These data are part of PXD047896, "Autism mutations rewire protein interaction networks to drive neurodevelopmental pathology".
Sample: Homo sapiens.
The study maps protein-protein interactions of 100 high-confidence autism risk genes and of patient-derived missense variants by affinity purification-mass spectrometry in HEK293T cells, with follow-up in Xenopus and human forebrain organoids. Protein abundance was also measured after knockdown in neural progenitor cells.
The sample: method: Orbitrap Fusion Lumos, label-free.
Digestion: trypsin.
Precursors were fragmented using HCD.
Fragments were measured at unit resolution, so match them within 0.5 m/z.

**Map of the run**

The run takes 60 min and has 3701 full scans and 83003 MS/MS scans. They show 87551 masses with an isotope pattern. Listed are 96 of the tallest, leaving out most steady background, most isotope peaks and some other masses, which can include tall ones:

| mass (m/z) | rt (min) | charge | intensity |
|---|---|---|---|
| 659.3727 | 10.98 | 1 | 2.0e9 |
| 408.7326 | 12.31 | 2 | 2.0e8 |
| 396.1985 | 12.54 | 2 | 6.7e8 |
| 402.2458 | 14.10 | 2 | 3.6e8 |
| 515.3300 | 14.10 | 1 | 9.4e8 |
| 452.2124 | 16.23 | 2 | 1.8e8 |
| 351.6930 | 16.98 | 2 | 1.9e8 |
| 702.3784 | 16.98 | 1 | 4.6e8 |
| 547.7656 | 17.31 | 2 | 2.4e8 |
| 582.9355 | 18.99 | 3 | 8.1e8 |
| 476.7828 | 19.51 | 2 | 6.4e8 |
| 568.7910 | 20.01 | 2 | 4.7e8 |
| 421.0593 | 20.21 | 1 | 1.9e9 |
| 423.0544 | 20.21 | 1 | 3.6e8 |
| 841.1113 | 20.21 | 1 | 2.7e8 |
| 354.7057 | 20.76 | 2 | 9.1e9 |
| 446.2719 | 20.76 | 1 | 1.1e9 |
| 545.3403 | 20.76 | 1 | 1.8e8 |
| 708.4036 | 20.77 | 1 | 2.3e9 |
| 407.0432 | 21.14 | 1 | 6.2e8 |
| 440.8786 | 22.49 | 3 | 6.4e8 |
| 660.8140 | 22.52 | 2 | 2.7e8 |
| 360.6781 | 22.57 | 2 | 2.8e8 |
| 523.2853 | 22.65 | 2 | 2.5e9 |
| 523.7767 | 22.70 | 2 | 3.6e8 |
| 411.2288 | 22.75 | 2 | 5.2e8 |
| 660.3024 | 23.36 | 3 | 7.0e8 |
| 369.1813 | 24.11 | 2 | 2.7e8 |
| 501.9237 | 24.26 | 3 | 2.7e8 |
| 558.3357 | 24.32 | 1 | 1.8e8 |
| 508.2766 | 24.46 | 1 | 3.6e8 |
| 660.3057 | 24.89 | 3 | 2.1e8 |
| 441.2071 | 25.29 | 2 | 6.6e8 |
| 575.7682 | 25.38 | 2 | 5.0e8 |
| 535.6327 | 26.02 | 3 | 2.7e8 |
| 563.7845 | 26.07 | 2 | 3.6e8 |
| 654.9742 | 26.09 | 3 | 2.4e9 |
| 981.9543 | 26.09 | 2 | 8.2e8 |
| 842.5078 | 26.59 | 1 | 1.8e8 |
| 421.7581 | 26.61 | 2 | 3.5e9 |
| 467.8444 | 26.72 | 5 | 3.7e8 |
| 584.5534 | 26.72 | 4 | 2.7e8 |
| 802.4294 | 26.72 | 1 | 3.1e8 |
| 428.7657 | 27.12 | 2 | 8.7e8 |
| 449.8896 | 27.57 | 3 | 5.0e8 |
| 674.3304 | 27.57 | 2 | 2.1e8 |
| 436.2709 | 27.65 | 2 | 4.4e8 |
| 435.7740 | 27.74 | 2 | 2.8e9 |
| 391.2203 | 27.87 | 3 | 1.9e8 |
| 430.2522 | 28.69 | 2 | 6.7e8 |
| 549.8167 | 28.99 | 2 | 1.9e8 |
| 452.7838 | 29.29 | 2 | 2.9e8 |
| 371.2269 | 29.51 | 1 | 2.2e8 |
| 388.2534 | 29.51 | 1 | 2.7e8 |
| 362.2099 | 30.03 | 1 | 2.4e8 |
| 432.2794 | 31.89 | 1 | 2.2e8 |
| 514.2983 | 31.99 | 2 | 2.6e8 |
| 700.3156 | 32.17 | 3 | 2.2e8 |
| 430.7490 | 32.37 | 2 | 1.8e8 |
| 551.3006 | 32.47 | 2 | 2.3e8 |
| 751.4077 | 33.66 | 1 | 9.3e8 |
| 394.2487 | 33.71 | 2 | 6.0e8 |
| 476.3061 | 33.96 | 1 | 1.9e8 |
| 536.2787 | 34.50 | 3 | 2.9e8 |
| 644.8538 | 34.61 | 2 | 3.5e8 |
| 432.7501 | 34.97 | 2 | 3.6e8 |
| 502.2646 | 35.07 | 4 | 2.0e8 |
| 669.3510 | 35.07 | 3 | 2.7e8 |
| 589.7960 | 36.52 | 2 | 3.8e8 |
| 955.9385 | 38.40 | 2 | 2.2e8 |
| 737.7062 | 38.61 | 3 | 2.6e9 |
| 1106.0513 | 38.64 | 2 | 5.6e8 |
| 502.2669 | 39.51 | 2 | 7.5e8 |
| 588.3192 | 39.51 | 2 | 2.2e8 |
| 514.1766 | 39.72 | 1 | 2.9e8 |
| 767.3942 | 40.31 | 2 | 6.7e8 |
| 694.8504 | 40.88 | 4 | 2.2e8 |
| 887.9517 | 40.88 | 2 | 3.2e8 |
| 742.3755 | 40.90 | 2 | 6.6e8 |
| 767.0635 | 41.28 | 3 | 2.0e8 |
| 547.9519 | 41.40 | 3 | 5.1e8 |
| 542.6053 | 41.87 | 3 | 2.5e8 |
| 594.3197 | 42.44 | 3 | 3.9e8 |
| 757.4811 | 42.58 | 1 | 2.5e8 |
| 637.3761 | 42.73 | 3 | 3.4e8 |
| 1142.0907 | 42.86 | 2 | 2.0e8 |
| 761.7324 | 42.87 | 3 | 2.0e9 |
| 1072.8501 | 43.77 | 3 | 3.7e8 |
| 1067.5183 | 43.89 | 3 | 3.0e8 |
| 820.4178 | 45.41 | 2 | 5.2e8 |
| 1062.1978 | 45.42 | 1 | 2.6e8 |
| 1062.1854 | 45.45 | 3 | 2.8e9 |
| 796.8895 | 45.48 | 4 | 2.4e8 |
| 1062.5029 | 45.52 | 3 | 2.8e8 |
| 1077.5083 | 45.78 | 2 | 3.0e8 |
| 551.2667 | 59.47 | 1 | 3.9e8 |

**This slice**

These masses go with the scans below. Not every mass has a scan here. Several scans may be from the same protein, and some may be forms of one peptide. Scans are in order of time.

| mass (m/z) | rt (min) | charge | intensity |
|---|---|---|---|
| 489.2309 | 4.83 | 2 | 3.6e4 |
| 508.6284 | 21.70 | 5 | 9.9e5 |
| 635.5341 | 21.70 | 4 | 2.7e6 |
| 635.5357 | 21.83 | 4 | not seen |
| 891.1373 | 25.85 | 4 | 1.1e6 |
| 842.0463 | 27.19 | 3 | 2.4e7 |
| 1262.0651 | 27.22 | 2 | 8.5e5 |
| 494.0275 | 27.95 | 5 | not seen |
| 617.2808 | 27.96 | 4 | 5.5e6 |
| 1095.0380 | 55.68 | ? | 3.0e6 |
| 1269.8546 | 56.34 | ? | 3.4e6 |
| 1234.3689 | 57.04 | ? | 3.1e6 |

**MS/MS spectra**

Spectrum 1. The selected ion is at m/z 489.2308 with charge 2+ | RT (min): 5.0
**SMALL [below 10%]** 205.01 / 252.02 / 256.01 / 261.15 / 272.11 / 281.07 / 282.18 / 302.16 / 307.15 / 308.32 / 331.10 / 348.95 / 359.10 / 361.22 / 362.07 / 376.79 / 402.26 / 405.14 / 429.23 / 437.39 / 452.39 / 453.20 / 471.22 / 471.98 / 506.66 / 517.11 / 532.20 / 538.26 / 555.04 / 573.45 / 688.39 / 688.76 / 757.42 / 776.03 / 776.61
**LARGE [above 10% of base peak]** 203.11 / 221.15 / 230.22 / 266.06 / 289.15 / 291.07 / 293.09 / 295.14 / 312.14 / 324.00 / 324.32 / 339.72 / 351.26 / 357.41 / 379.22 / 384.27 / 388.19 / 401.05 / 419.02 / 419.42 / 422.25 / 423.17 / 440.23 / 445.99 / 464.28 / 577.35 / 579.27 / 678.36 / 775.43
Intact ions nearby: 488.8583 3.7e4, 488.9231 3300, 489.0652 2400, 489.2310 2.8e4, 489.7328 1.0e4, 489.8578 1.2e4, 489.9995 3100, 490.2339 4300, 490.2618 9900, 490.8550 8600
Ion assignments: 312.14 -> y2, 440.23 -> y3, 577.35 -> y4, 289.15 -> y4²⁺, 678.36 -> y5, 339.72 -> y5²⁺, 775.43 -> y6, 388.19 -> y6²⁺, 445.99 -> y7²⁺, 203.11 -> b2, 401.05 -> b4, 538.26 -> b5, 295.14 -> y2-NH3, 422.25 -> y3-H2O, 423.17 -> y3-NH3, 757.42 -> y6-H2O, 272.11 -> a3
Top hit: SDPTHQHR
Confidence in the match: 99%
Not ruled out: none close
Protein: Dual specificity tyrosine-phosphorylation-regulated kinase 1A (DYRK1A, Q13627)

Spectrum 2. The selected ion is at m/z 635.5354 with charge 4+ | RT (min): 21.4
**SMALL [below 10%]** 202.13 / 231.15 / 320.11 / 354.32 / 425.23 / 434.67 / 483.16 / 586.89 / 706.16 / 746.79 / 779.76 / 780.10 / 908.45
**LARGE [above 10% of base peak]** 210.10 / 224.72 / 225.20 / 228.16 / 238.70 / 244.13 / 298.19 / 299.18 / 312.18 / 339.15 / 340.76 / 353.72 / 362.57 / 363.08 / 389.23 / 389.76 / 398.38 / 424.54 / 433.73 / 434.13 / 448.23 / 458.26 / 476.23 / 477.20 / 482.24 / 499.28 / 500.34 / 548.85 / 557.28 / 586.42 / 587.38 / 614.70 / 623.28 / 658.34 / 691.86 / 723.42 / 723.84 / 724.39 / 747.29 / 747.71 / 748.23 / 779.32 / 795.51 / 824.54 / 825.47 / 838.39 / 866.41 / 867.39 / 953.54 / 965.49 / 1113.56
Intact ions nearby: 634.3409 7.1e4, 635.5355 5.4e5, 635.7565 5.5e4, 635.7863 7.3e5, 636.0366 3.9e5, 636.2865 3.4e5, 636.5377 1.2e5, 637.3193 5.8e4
Ion assignments: 499.28 -> y4, 586.42 -> y5, 723.42 -> y6, 824.54 -> y7, 953.54 -> y8, 1113.56 -> y9, 557.28 -> y9²⁺, 723.84 -> y12²⁺, 908.45 -> y16²⁺, 225.20 -> b2, 339.15 -> b4, 476.23 -> b5, 238.70 -> b5²⁺, 623.28 -> b6, 312.18 -> b6²⁺, 398.38 -> b8²⁺, 866.41 -> b9, 434.13 -> b9²⁺, 965.49 -> b10, 458.26 -> b5-H2O, 448.23 -> a5, 838.39 -> a9, 389.23 -> b12³⁺ or b8-H2O²⁺, 477.20 -> b5+i, 500.34 -> y4+i, 825.47 -> y7+i, 867.39 -> b9+i
Top hit: HSGGHFTAAVQAM[+15.9949]DC[+57.0215]ETHSPQVR
Confidence in the match: 99%
Not ruled out: none close
Protein: Dual specificity tyrosine-phosphorylation-regulated kinase 1A (DYRK1A, Q13627)

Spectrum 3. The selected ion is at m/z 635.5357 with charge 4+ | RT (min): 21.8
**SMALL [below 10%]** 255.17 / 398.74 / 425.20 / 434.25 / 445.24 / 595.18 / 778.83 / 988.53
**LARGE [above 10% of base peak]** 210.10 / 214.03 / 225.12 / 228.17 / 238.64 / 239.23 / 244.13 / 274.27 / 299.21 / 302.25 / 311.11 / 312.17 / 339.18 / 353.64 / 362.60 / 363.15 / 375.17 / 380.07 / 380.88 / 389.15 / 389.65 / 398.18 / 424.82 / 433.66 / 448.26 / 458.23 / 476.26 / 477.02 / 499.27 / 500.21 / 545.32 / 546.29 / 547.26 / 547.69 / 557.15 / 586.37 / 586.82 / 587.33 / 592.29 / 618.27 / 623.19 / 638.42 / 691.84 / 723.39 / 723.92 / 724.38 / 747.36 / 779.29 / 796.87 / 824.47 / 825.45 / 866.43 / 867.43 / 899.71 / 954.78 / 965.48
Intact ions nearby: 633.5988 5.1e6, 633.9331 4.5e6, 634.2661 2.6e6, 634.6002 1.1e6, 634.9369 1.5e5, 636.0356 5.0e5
The same precursor as scan 2 and at about the same time. The peaks in common include that scan's b8²⁺, b9, b10, y4, y5, y6, y7 and y12²⁺.
Ion assignments: 274.27 -> y2, 499.27 -> y4, 586.37 -> y5, 723.39 -> y6, 824.47 -> y7, 723.92 -> y12²⁺, 225.12 -> b2, 339.18 -> b4, 476.26 -> b5, 238.64 -> b5²⁺, 312.17 -> b6²⁺, 398.18 -> b8²⁺, 866.43 -> b9, 965.48 -> b10, 458.23 -> b5-H2O, 448.26 -> a5, 500.21 -> y4+i, 867.43 -> b9+i
Top hit: HSGGHFTAAVQAM[+15.9949]DC[+57.0215]ETHSPQVR
Confidence in the match: 99%
Not ruled out: none close
Protein: Dual specificity tyrosine-phosphorylation-regulated kinase 1A (DYRK1A, Q13627)

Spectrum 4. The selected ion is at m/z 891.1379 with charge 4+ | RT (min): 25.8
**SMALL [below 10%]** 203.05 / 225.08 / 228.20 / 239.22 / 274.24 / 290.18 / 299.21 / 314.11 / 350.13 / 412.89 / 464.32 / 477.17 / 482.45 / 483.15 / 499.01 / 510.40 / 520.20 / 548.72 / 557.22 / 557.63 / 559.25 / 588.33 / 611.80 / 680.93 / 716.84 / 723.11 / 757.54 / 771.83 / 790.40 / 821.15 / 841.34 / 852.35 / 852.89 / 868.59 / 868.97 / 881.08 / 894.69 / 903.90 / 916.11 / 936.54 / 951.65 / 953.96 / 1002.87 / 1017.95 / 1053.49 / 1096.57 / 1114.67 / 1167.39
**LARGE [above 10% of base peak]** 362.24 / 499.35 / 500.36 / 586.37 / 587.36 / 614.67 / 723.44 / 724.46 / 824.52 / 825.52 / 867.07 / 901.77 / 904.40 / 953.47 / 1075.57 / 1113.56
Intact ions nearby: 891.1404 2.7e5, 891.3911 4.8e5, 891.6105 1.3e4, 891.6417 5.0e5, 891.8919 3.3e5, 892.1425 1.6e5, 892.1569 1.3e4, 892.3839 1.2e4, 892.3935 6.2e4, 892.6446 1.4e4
Compared with scan 3, this peptide measures about 1022.41 Da heavier. Shared peaks include scan 3's y2, y4, y5, y6 and y7.
Ion assignments: 274.24 -> y2, 499.35 -> y4, 586.37 -> y5, 723.44 -> y6, 362.24 -> y6²⁺, 824.52 -> y7, 412.89 -> y7²⁺, 1113.56 -> y9, 557.22 -> y9²⁺, 203.05 -> b2, 1096.57 -> b9, 548.72 -> b9²⁺, 936.54 -> y8-NH3, 520.20 -> b5-H2O, 611.80 -> b11-H3PO4²⁺, 904.40 -> b17-H3PO4²⁺, 1017.95 -> b19-H3PO4²⁺, 868.59 -> b16-H3PO4²⁺ or y23³⁺, 867.07 -> precursor-H3PO4⁴⁺, 500.36 -> y4+i, 587.36 -> y5+i, 825.52 -> y7+i, 1114.67 -> y9+i
Top hit: SDPTHQHRHS[+79.9663]GGHFTAAVQAMDC[+57.0215]ETHSPQVR
Confidence in the match: 75%
Not ruled out: S[+79.9663]DPTHQHRHSGGHFTAAVQAMDC[+57.0215]ETHSPQVR (prob. 10%)
Protein: Dual specificity tyrosine-phosphorylation-regulated kinase 1A (DYRK1A, Q13627)

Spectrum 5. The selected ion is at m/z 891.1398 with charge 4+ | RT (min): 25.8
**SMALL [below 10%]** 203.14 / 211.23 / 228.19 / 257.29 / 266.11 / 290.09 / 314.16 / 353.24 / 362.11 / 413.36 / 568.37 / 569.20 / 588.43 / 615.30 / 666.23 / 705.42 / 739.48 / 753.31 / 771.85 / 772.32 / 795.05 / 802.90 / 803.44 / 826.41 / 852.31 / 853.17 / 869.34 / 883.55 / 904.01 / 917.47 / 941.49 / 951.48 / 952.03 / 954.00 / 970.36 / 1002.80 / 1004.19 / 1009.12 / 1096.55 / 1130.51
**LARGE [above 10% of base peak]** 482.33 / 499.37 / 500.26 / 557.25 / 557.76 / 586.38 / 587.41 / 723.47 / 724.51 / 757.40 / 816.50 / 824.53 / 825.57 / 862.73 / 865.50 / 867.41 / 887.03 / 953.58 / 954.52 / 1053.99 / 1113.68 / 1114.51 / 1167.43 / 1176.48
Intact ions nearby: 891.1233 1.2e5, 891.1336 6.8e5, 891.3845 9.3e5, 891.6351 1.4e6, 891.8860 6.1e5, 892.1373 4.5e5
Compared with scan 3, this peptide measures about 1022.42 Da heavier. The peaks in common include scan 3's y4, y5, y6 and y7.
Ion assignments: 499.37 -> y4, 586.38 -> y5, 723.47 -> y6, 824.53 -> y7, 953.58 -> y8, 1113.68 -> y9, 557.25 -> y9²⁺, 203.14 -> b2, 666.23 -> b6, 803.44 -> b7, 1096.55 -> b9, 917.47 -> b16²⁺, 1167.43 -> b21²⁺, 257.29 -> y2-NH3, 482.33 -> y4-NH3, 568.37 -> y5-H2O, 705.42 -> y6-H2O, 941.49 -> b8-H2O, 904.01 -> b17-H3PO4²⁺, 887.03 -> precursor-H2O⁴⁺, 500.26 -> y4+i, 587.41 -> y5+i, 825.57 -> y7+i
Top hit: SDPTHQHRHS[+79.9663]GGHFTAAVQAMDC[+57.0215]ETHSPQVR
Confidence in the match: 55%
Not ruled out: S[+79.9663]DPTHQHRHSGGHFTAAVQAMDC[+57.0215]ETHSPQVR (prob. 20%); SDPTHQHRHSGGHFT[+79.9663]AAVQAMDC[+57.0215]ETHSPQVR (prob. 5%)
Protein: Dual specificity tyrosine-phosphorylation-regulated kinase 1A (DYRK1A, Q13627), if the peptide is right

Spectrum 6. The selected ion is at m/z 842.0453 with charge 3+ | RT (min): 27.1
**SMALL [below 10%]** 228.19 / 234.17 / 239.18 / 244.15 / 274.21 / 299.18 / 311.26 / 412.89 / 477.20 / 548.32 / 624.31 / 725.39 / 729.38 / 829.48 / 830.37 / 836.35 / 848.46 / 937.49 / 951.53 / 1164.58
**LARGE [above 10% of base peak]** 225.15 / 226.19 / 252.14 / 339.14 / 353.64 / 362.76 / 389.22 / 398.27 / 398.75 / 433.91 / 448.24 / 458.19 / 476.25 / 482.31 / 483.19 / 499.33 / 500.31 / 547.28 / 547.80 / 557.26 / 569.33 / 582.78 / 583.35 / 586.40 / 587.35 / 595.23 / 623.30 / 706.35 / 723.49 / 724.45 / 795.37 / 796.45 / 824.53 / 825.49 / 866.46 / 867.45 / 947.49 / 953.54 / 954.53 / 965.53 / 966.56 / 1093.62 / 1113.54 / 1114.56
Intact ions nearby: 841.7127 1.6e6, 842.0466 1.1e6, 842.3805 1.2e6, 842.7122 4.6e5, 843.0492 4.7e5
Ion assignments: 274.21 -> y2, 499.33 -> y4, 586.40 -> y5, 723.49 -> y6, 824.53 -> y7, 412.89 -> y7²⁺, 953.54 -> y8, 1113.54 -> y9, 829.48 -> y14²⁺, 729.38 -> y19³⁺, 225.15 -> b2, 339.14 -> b4, 476.25 -> b5, 623.30 -> b6, 795.37 -> b8, 398.27 -> b8²⁺, 866.46 -> b9, 433.91 -> b9²⁺, 965.53 -> b10, 1093.62 -> b11, 547.28 -> b11²⁺, 1164.58 -> b12, 582.78 -> b12²⁺, 482.31 -> y4-NH3, 569.33 -> y5-NH3, 458.19 -> b5-H2O, 848.46 -> b9-H2O, 947.49 -> b10-H2O, 311.26 -> a4, 937.49 -> a10, 389.22 -> b12³⁺ or b8-H2O²⁺, 448.24 -> a5 or y11-H2O³⁺, 477.20 -> b5+i, 500.31 -> y4+i, 587.35 -> y5+i, 624.31 -> b6+i, 825.49 -> y7+i, 867.45 -> b9+i, 954.53 -> y8+i, 966.56 -> b10+i, 1114.56 -> y9+i
Top hit: HSGGHFTAAVQAMDC[+57.0215]ETHSPQVR picked at isotope +1
Confidence in the match: 90%
Not ruled out: none close
Protein: Dual specificity tyrosine-phosphorylation-regulated kinase 1A (DYRK1A, Q13627)

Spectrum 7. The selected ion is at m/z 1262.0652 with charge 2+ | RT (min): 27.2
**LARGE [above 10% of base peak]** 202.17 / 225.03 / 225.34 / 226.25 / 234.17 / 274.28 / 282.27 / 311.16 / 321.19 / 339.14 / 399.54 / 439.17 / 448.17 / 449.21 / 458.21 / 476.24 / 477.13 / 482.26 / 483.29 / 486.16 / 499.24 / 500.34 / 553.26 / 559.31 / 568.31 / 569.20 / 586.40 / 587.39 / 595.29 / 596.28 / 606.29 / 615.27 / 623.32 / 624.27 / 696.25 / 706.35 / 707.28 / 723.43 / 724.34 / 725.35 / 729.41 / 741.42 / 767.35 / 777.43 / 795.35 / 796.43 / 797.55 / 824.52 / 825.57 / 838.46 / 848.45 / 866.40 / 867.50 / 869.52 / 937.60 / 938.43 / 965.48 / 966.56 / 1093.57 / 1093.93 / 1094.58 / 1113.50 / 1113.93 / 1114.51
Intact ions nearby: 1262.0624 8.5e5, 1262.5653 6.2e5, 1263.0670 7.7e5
Relative to scan 2, the neutral mass is about 16.00 Da lighter. Shared peaks include scan 2's b6, b9, b10, y4, y5, y6, y7 and y9.
Ion assignments: 274.28 -> y2, 499.24 -> y4, 586.40 -> y5, 723.43 -> y6, 824.52 -> y7, 1113.50 -> y9, 225.03 -> b2, 282.27 -> b3, 339.14 -> b4, 476.24 -> b5, 623.32 -> b6, 724.34 -> b7, 795.35 -> b8, 866.40 -> b9, 965.48 -> b10, 1093.57 -> b11, 482.26 -> y4-NH3, 568.31 -> y5-H2O, 321.19 -> b4-H2O, 458.21 -> b5-H2O, 777.43 -> b8-H2O, 848.45 -> b9-H2O, 311.16 -> a4, 595.29 -> a6, 696.25 -> a7, 767.35 -> a8, 838.46 -> a9, 477.13 -> b5+i, 483.29 -> y4-NH3+i, 624.27 -> b6+i, 725.35 -> b7+i, 796.43 -> b8+i, 867.50 -> b9+i
Top hit: HSGGHFTAAVQAMDC[+57.0215]ETHSPQVR
Confidence in the match: 99%
Not ruled out: none close
Protein: Dual specificity tyrosine-phosphorylation-regulated kinase 1A (DYRK1A, Q13627)

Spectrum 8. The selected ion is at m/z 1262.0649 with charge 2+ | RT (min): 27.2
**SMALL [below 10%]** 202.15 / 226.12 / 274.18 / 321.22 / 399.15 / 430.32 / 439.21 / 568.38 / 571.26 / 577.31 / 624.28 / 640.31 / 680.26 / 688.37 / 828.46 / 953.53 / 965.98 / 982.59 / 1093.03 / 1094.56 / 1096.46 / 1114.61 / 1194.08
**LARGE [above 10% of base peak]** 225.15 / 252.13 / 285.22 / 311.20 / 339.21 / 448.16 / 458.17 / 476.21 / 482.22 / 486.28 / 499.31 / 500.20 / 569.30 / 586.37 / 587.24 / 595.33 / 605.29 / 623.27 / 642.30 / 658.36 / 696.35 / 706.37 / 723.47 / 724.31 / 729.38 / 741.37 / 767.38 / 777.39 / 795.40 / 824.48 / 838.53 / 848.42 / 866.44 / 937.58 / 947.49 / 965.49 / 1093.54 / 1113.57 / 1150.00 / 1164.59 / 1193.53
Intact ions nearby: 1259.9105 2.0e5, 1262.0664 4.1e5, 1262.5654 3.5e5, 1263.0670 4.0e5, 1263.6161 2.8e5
Same precursor as scan 7 and at about the same time. Recurring here: scan 7's b10, b11, y2, y4, y5, y6, y7 and y9.
Ion assignments: 274.18 -> y2, 499.31 -> y4, 586.37 -> y5, 723.47 -> y6, 824.48 -> y7, 953.53 -> y8, 1113.57 -> y9, 680.26 -> y11²⁺, 1093.03 -> y19²⁺, 1150.00 -> y21²⁺, 1193.53 -> y22²⁺, 225.15 -> b2, 339.21 -> b4, 476.21 -> b5, 623.27 -> b6, 795.40 -> b8, 866.44 -> b9, 965.49 -> b10, 1093.54 -> b11, 1164.59 -> b12, 482.22 -> y4-NH3, 568.38 -> y5-H2O, 569.30 -> y5-NH3, 1096.46 -> y9-NH3, 321.22 -> b4-H2O, 458.17 -> b5-H2O, 605.29 -> b6-H2O, 777.39 -> b8-H2O, 848.42 -> b9-H2O, 947.49 -> b10-H2O, 311.20 -> a4, 595.33 -> a6, 696.35 -> a7, 767.38 -> a8, 838.53 -> a9, 937.58 -> a10, 500.20 -> y4+i, 587.24 -> y5+i, 624.28 -> b6+i, 1094.56 -> b11+i, 1114.61 -> y9+i
Top hit: HSGGHFTAAVQAMDC[+57.0215]ETHSPQVR
Confidence in the match: 99%
Not ruled out: none close
Protein: Dual specificity tyrosine-phosphorylation-regulated kinase 1A (DYRK1A, Q13627)

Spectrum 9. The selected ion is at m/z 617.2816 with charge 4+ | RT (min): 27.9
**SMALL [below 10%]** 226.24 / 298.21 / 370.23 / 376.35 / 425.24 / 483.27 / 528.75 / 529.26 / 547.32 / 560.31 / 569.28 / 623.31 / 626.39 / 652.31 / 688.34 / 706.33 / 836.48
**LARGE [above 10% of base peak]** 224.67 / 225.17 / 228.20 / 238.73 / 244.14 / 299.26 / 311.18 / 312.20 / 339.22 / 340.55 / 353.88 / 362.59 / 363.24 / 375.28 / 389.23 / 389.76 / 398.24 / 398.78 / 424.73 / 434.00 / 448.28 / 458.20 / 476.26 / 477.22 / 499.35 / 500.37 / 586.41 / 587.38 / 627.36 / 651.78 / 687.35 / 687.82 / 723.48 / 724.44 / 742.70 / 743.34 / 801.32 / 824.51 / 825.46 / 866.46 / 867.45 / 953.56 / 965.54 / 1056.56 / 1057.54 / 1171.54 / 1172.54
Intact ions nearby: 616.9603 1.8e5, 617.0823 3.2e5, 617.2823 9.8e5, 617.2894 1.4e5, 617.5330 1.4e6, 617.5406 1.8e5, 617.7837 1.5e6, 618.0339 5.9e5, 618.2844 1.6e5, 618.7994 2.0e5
Compared with scan 8, this peptide measures about 57.02 Da lighter. Shared peaks include scan 8's b6, b9, b10, y4, y5, y6, y7 and y8. Moved by the same mass, divided by the ion's charge: scan 8's y9 to 1056.56, y11²⁺ to 651.78.
Ion assignments: 499.35 -> y4, 586.41 -> y5, 723.48 -> y6, 824.51 -> y7, 953.56 -> y8, 1056.56 -> y9, 1171.54 -> y10, 651.78 -> y11²⁺, 687.35 -> y12²⁺, 836.48 -> y15²⁺, 225.17 -> b2, 339.22 -> b4, 476.26 -> b5, 238.73 -> b5²⁺, 623.31 -> b6, 312.20 -> b6²⁺, 398.24 -> b8²⁺, 866.46 -> b9, 434.00 -> b9²⁺, 965.54 -> b10, 483.27 -> b10²⁺, 547.32 -> b11²⁺, 389.23 -> b12³⁺, 311.18 -> a4, 448.28 -> a5, 362.59 -> b7²⁺ or y6²⁺, 477.22 -> b5+i, 500.37 -> y4+i, 587.38 -> y5+i, 825.46 -> y7+i, 867.45 -> b9+i, 1057.54 -> y9+i, 1172.54 -> y10+i
Top hit: HSGGHFTAAVQAMDCETHSPQVR
Confidence in the match: 99%
Not ruled out: none close
Protein: Dual specificity tyrosine-phosphorylation-regulated kinase 1A (DYRK1A, Q13627)

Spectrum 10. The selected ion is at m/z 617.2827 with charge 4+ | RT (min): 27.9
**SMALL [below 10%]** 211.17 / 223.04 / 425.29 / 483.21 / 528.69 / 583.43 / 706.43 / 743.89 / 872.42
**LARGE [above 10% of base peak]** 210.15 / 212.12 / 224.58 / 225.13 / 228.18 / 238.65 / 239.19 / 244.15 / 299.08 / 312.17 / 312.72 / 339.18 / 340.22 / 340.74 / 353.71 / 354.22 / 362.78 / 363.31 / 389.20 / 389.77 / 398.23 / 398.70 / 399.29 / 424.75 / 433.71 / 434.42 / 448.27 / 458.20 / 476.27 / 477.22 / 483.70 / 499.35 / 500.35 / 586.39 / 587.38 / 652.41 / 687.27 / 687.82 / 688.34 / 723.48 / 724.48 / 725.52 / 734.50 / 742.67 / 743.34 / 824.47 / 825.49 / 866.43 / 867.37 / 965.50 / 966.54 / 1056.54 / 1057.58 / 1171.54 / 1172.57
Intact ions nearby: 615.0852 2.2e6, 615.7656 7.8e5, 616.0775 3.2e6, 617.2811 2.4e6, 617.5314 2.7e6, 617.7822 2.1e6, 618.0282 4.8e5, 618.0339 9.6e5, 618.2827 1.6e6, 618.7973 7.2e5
Same precursor as scan 9 and at about the same time. The peaks in common include that scan's b12³⁺, y4, y5, y6, y7, y9, y10 and y12²⁺.
Ion assignments: 499.35 -> y4, 586.39 -> y5, 723.48 -> y6, 824.47 -> y7, 1056.54 -> y9, 1171.54 -> y10, 687.27 -> y12²⁺, 225.13 -> b2, 339.18 -> b4, 476.27 -> b5, 238.65 -> b5²⁺, 312.17 -> b6²⁺, 398.23 -> b8²⁺, 866.43 -> b9, 433.71 -> b9²⁺, 965.50 -> b10, 483.21 -> b10²⁺, 389.20 -> b12³⁺, 458.20 -> b5-H2O, 448.27 -> a5, 477.22 -> b5+i, 587.38 -> y5+i, 825.49 -> y7+i
Top hit: HSGGHFTAAVQAMDCETHSPQVR
Confidence in the match: 99%
Not ruled out: none close
Protein: Dual specificity tyrosine-phosphorylation-regulated kinase 1A (DYRK1A, Q13627)

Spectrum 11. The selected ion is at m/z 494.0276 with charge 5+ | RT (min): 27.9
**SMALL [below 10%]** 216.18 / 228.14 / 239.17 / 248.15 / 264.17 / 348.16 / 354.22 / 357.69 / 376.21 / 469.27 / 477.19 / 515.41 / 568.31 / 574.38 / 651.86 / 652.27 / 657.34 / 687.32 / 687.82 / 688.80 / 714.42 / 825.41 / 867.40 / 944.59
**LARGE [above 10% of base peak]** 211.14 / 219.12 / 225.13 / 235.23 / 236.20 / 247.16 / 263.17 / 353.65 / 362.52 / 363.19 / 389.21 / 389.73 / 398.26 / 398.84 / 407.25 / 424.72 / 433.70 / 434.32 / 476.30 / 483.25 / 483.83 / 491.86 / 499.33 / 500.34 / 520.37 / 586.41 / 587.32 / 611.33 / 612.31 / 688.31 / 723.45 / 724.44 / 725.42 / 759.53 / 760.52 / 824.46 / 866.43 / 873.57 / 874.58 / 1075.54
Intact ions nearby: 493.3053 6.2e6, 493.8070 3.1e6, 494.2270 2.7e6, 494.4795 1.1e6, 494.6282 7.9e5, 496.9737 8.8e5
Same neutral mass as scan 10, at another charge and at about the same time. Shared peaks include that scan's b9²⁺, b10²⁺, b12³⁺, y4, y5, y6, y7 and y12²⁺.
Ion assignments: 499.33 -> y4, 586.41 -> y5, 723.45 -> y6, 824.46 -> y7, 651.86 -> y11²⁺, 687.32 -> y12²⁺, 225.13 -> b2, 476.30 -> b5, 724.44 -> b7, 398.26 -> b8²⁺, 866.43 -> b9, 433.70 -> b9²⁺, 483.25 -> b10²⁺, 389.21 -> b12³⁺, 568.31 -> y5-H2O, 1075.54 -> b11-H2O, 362.52 -> y6²⁺ or b7²⁺, 477.19 -> b5+i, 500.34 -> y4+i, 587.32 -> y5+i, 825.41 -> y7+i, 867.40 -> b9+i
Top hit: HSGGHFTAAVQAMDCETHSPQVR
Confidence in the match: 99%
Not ruled out: none close
Protein: Dual specificity tyrosine-phosphorylation-regulated kinase 1A (DYRK1A, Q13627)

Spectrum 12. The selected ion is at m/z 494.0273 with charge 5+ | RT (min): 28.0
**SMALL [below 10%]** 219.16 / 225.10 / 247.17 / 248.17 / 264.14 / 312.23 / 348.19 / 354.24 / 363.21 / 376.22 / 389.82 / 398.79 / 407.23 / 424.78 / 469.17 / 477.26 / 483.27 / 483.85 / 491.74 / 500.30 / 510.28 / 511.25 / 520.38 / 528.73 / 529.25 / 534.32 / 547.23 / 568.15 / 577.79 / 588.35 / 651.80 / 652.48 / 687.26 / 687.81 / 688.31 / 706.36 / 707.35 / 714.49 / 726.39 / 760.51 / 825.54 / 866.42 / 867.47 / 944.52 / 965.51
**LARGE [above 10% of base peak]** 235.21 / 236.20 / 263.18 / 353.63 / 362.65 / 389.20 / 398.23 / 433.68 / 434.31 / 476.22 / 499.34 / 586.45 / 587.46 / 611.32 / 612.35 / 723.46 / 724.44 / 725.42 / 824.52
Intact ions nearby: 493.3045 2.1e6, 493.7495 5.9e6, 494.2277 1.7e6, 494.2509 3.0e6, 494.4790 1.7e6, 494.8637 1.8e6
The same precursor as scan 11 and at about the same time. Recurring here: that scan's b9, b9²⁺, b10²⁺, y4, y5, y6, y7 and y11²⁺.
Ion assignments: 499.34 -> y4, 586.45 -> y5, 723.46 -> y6, 824.52 -> y7, 651.80 -> y11²⁺, 225.10 -> b2, 476.22 -> b5, 312.23 -> b6²⁺, 724.44 -> b7, 398.23 -> b8²⁺, 866.42 -> b9, 433.68 -> b9²⁺, 965.51 -> b10, 483.27 -> b10²⁺, 362.65 -> b7²⁺ or y6²⁺, 389.20 -> b12³⁺ or b8-H2O²⁺, 477.26 -> b5+i, 500.30 -> y4+i, 587.46 -> y5+i, 825.54 -> y7+i, 867.47 -> b9+i
Top hit: HSGGHFTAAVQAMDCETHSPQVR
Confidence in the match: 99%
Not ruled out: none close
Protein: Dual specificity tyrosine-phosphorylation-regulated kinase 1A (DYRK1A, Q13627)

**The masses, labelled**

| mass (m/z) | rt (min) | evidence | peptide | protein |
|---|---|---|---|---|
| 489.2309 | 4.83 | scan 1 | SDPTHQHR | DYRK1A |
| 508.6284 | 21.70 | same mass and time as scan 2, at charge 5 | HSGGHFTAAVQAM[+15.9949]DC[+57.0215]ETHSPQVR | DYRK1A |
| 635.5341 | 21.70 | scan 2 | HSGGHFTAAVQAM[+15.9949]DC[+57.0215]ETHSPQVR | DYRK1A |
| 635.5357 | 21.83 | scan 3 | HSGGHFTAAVQAM[+15.9949]DC[+57.0215]ETHSPQVR | DYRK1A |
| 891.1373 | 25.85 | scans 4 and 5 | SDPTHQHRHS[+79.9663]GGHFTAAVQAMDC[+57.0215]ETHSPQVR (site uncertain) | DYRK1A |
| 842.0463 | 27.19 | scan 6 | HSGGHFTAAVQAMDC[+57.0215]ETHSPQVR picked at isotope +1 | DYRK1A |
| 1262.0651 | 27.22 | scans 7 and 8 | HSGGHFTAAVQAMDC[+57.0215]ETHSPQVR | DYRK1A |
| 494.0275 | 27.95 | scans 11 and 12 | HSGGHFTAAVQAMDCETHSPQVR | DYRK1A |
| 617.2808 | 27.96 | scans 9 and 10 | HSGGHFTAAVQAMDCETHSPQVR | DYRK1A |
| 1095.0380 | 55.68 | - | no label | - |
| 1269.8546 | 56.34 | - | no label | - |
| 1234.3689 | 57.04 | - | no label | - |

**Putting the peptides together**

- Scans 1, 2, 3, 4, 6, 7, 8, 9, 10, 11 and 12: 3 peptides of Dual specificity tyrosine-phosphorylation-regulated kinase 1A (DYRK1A, Q13627). These scans cover residues 529-559 of its 763 residues. Scan 5 may belong here too.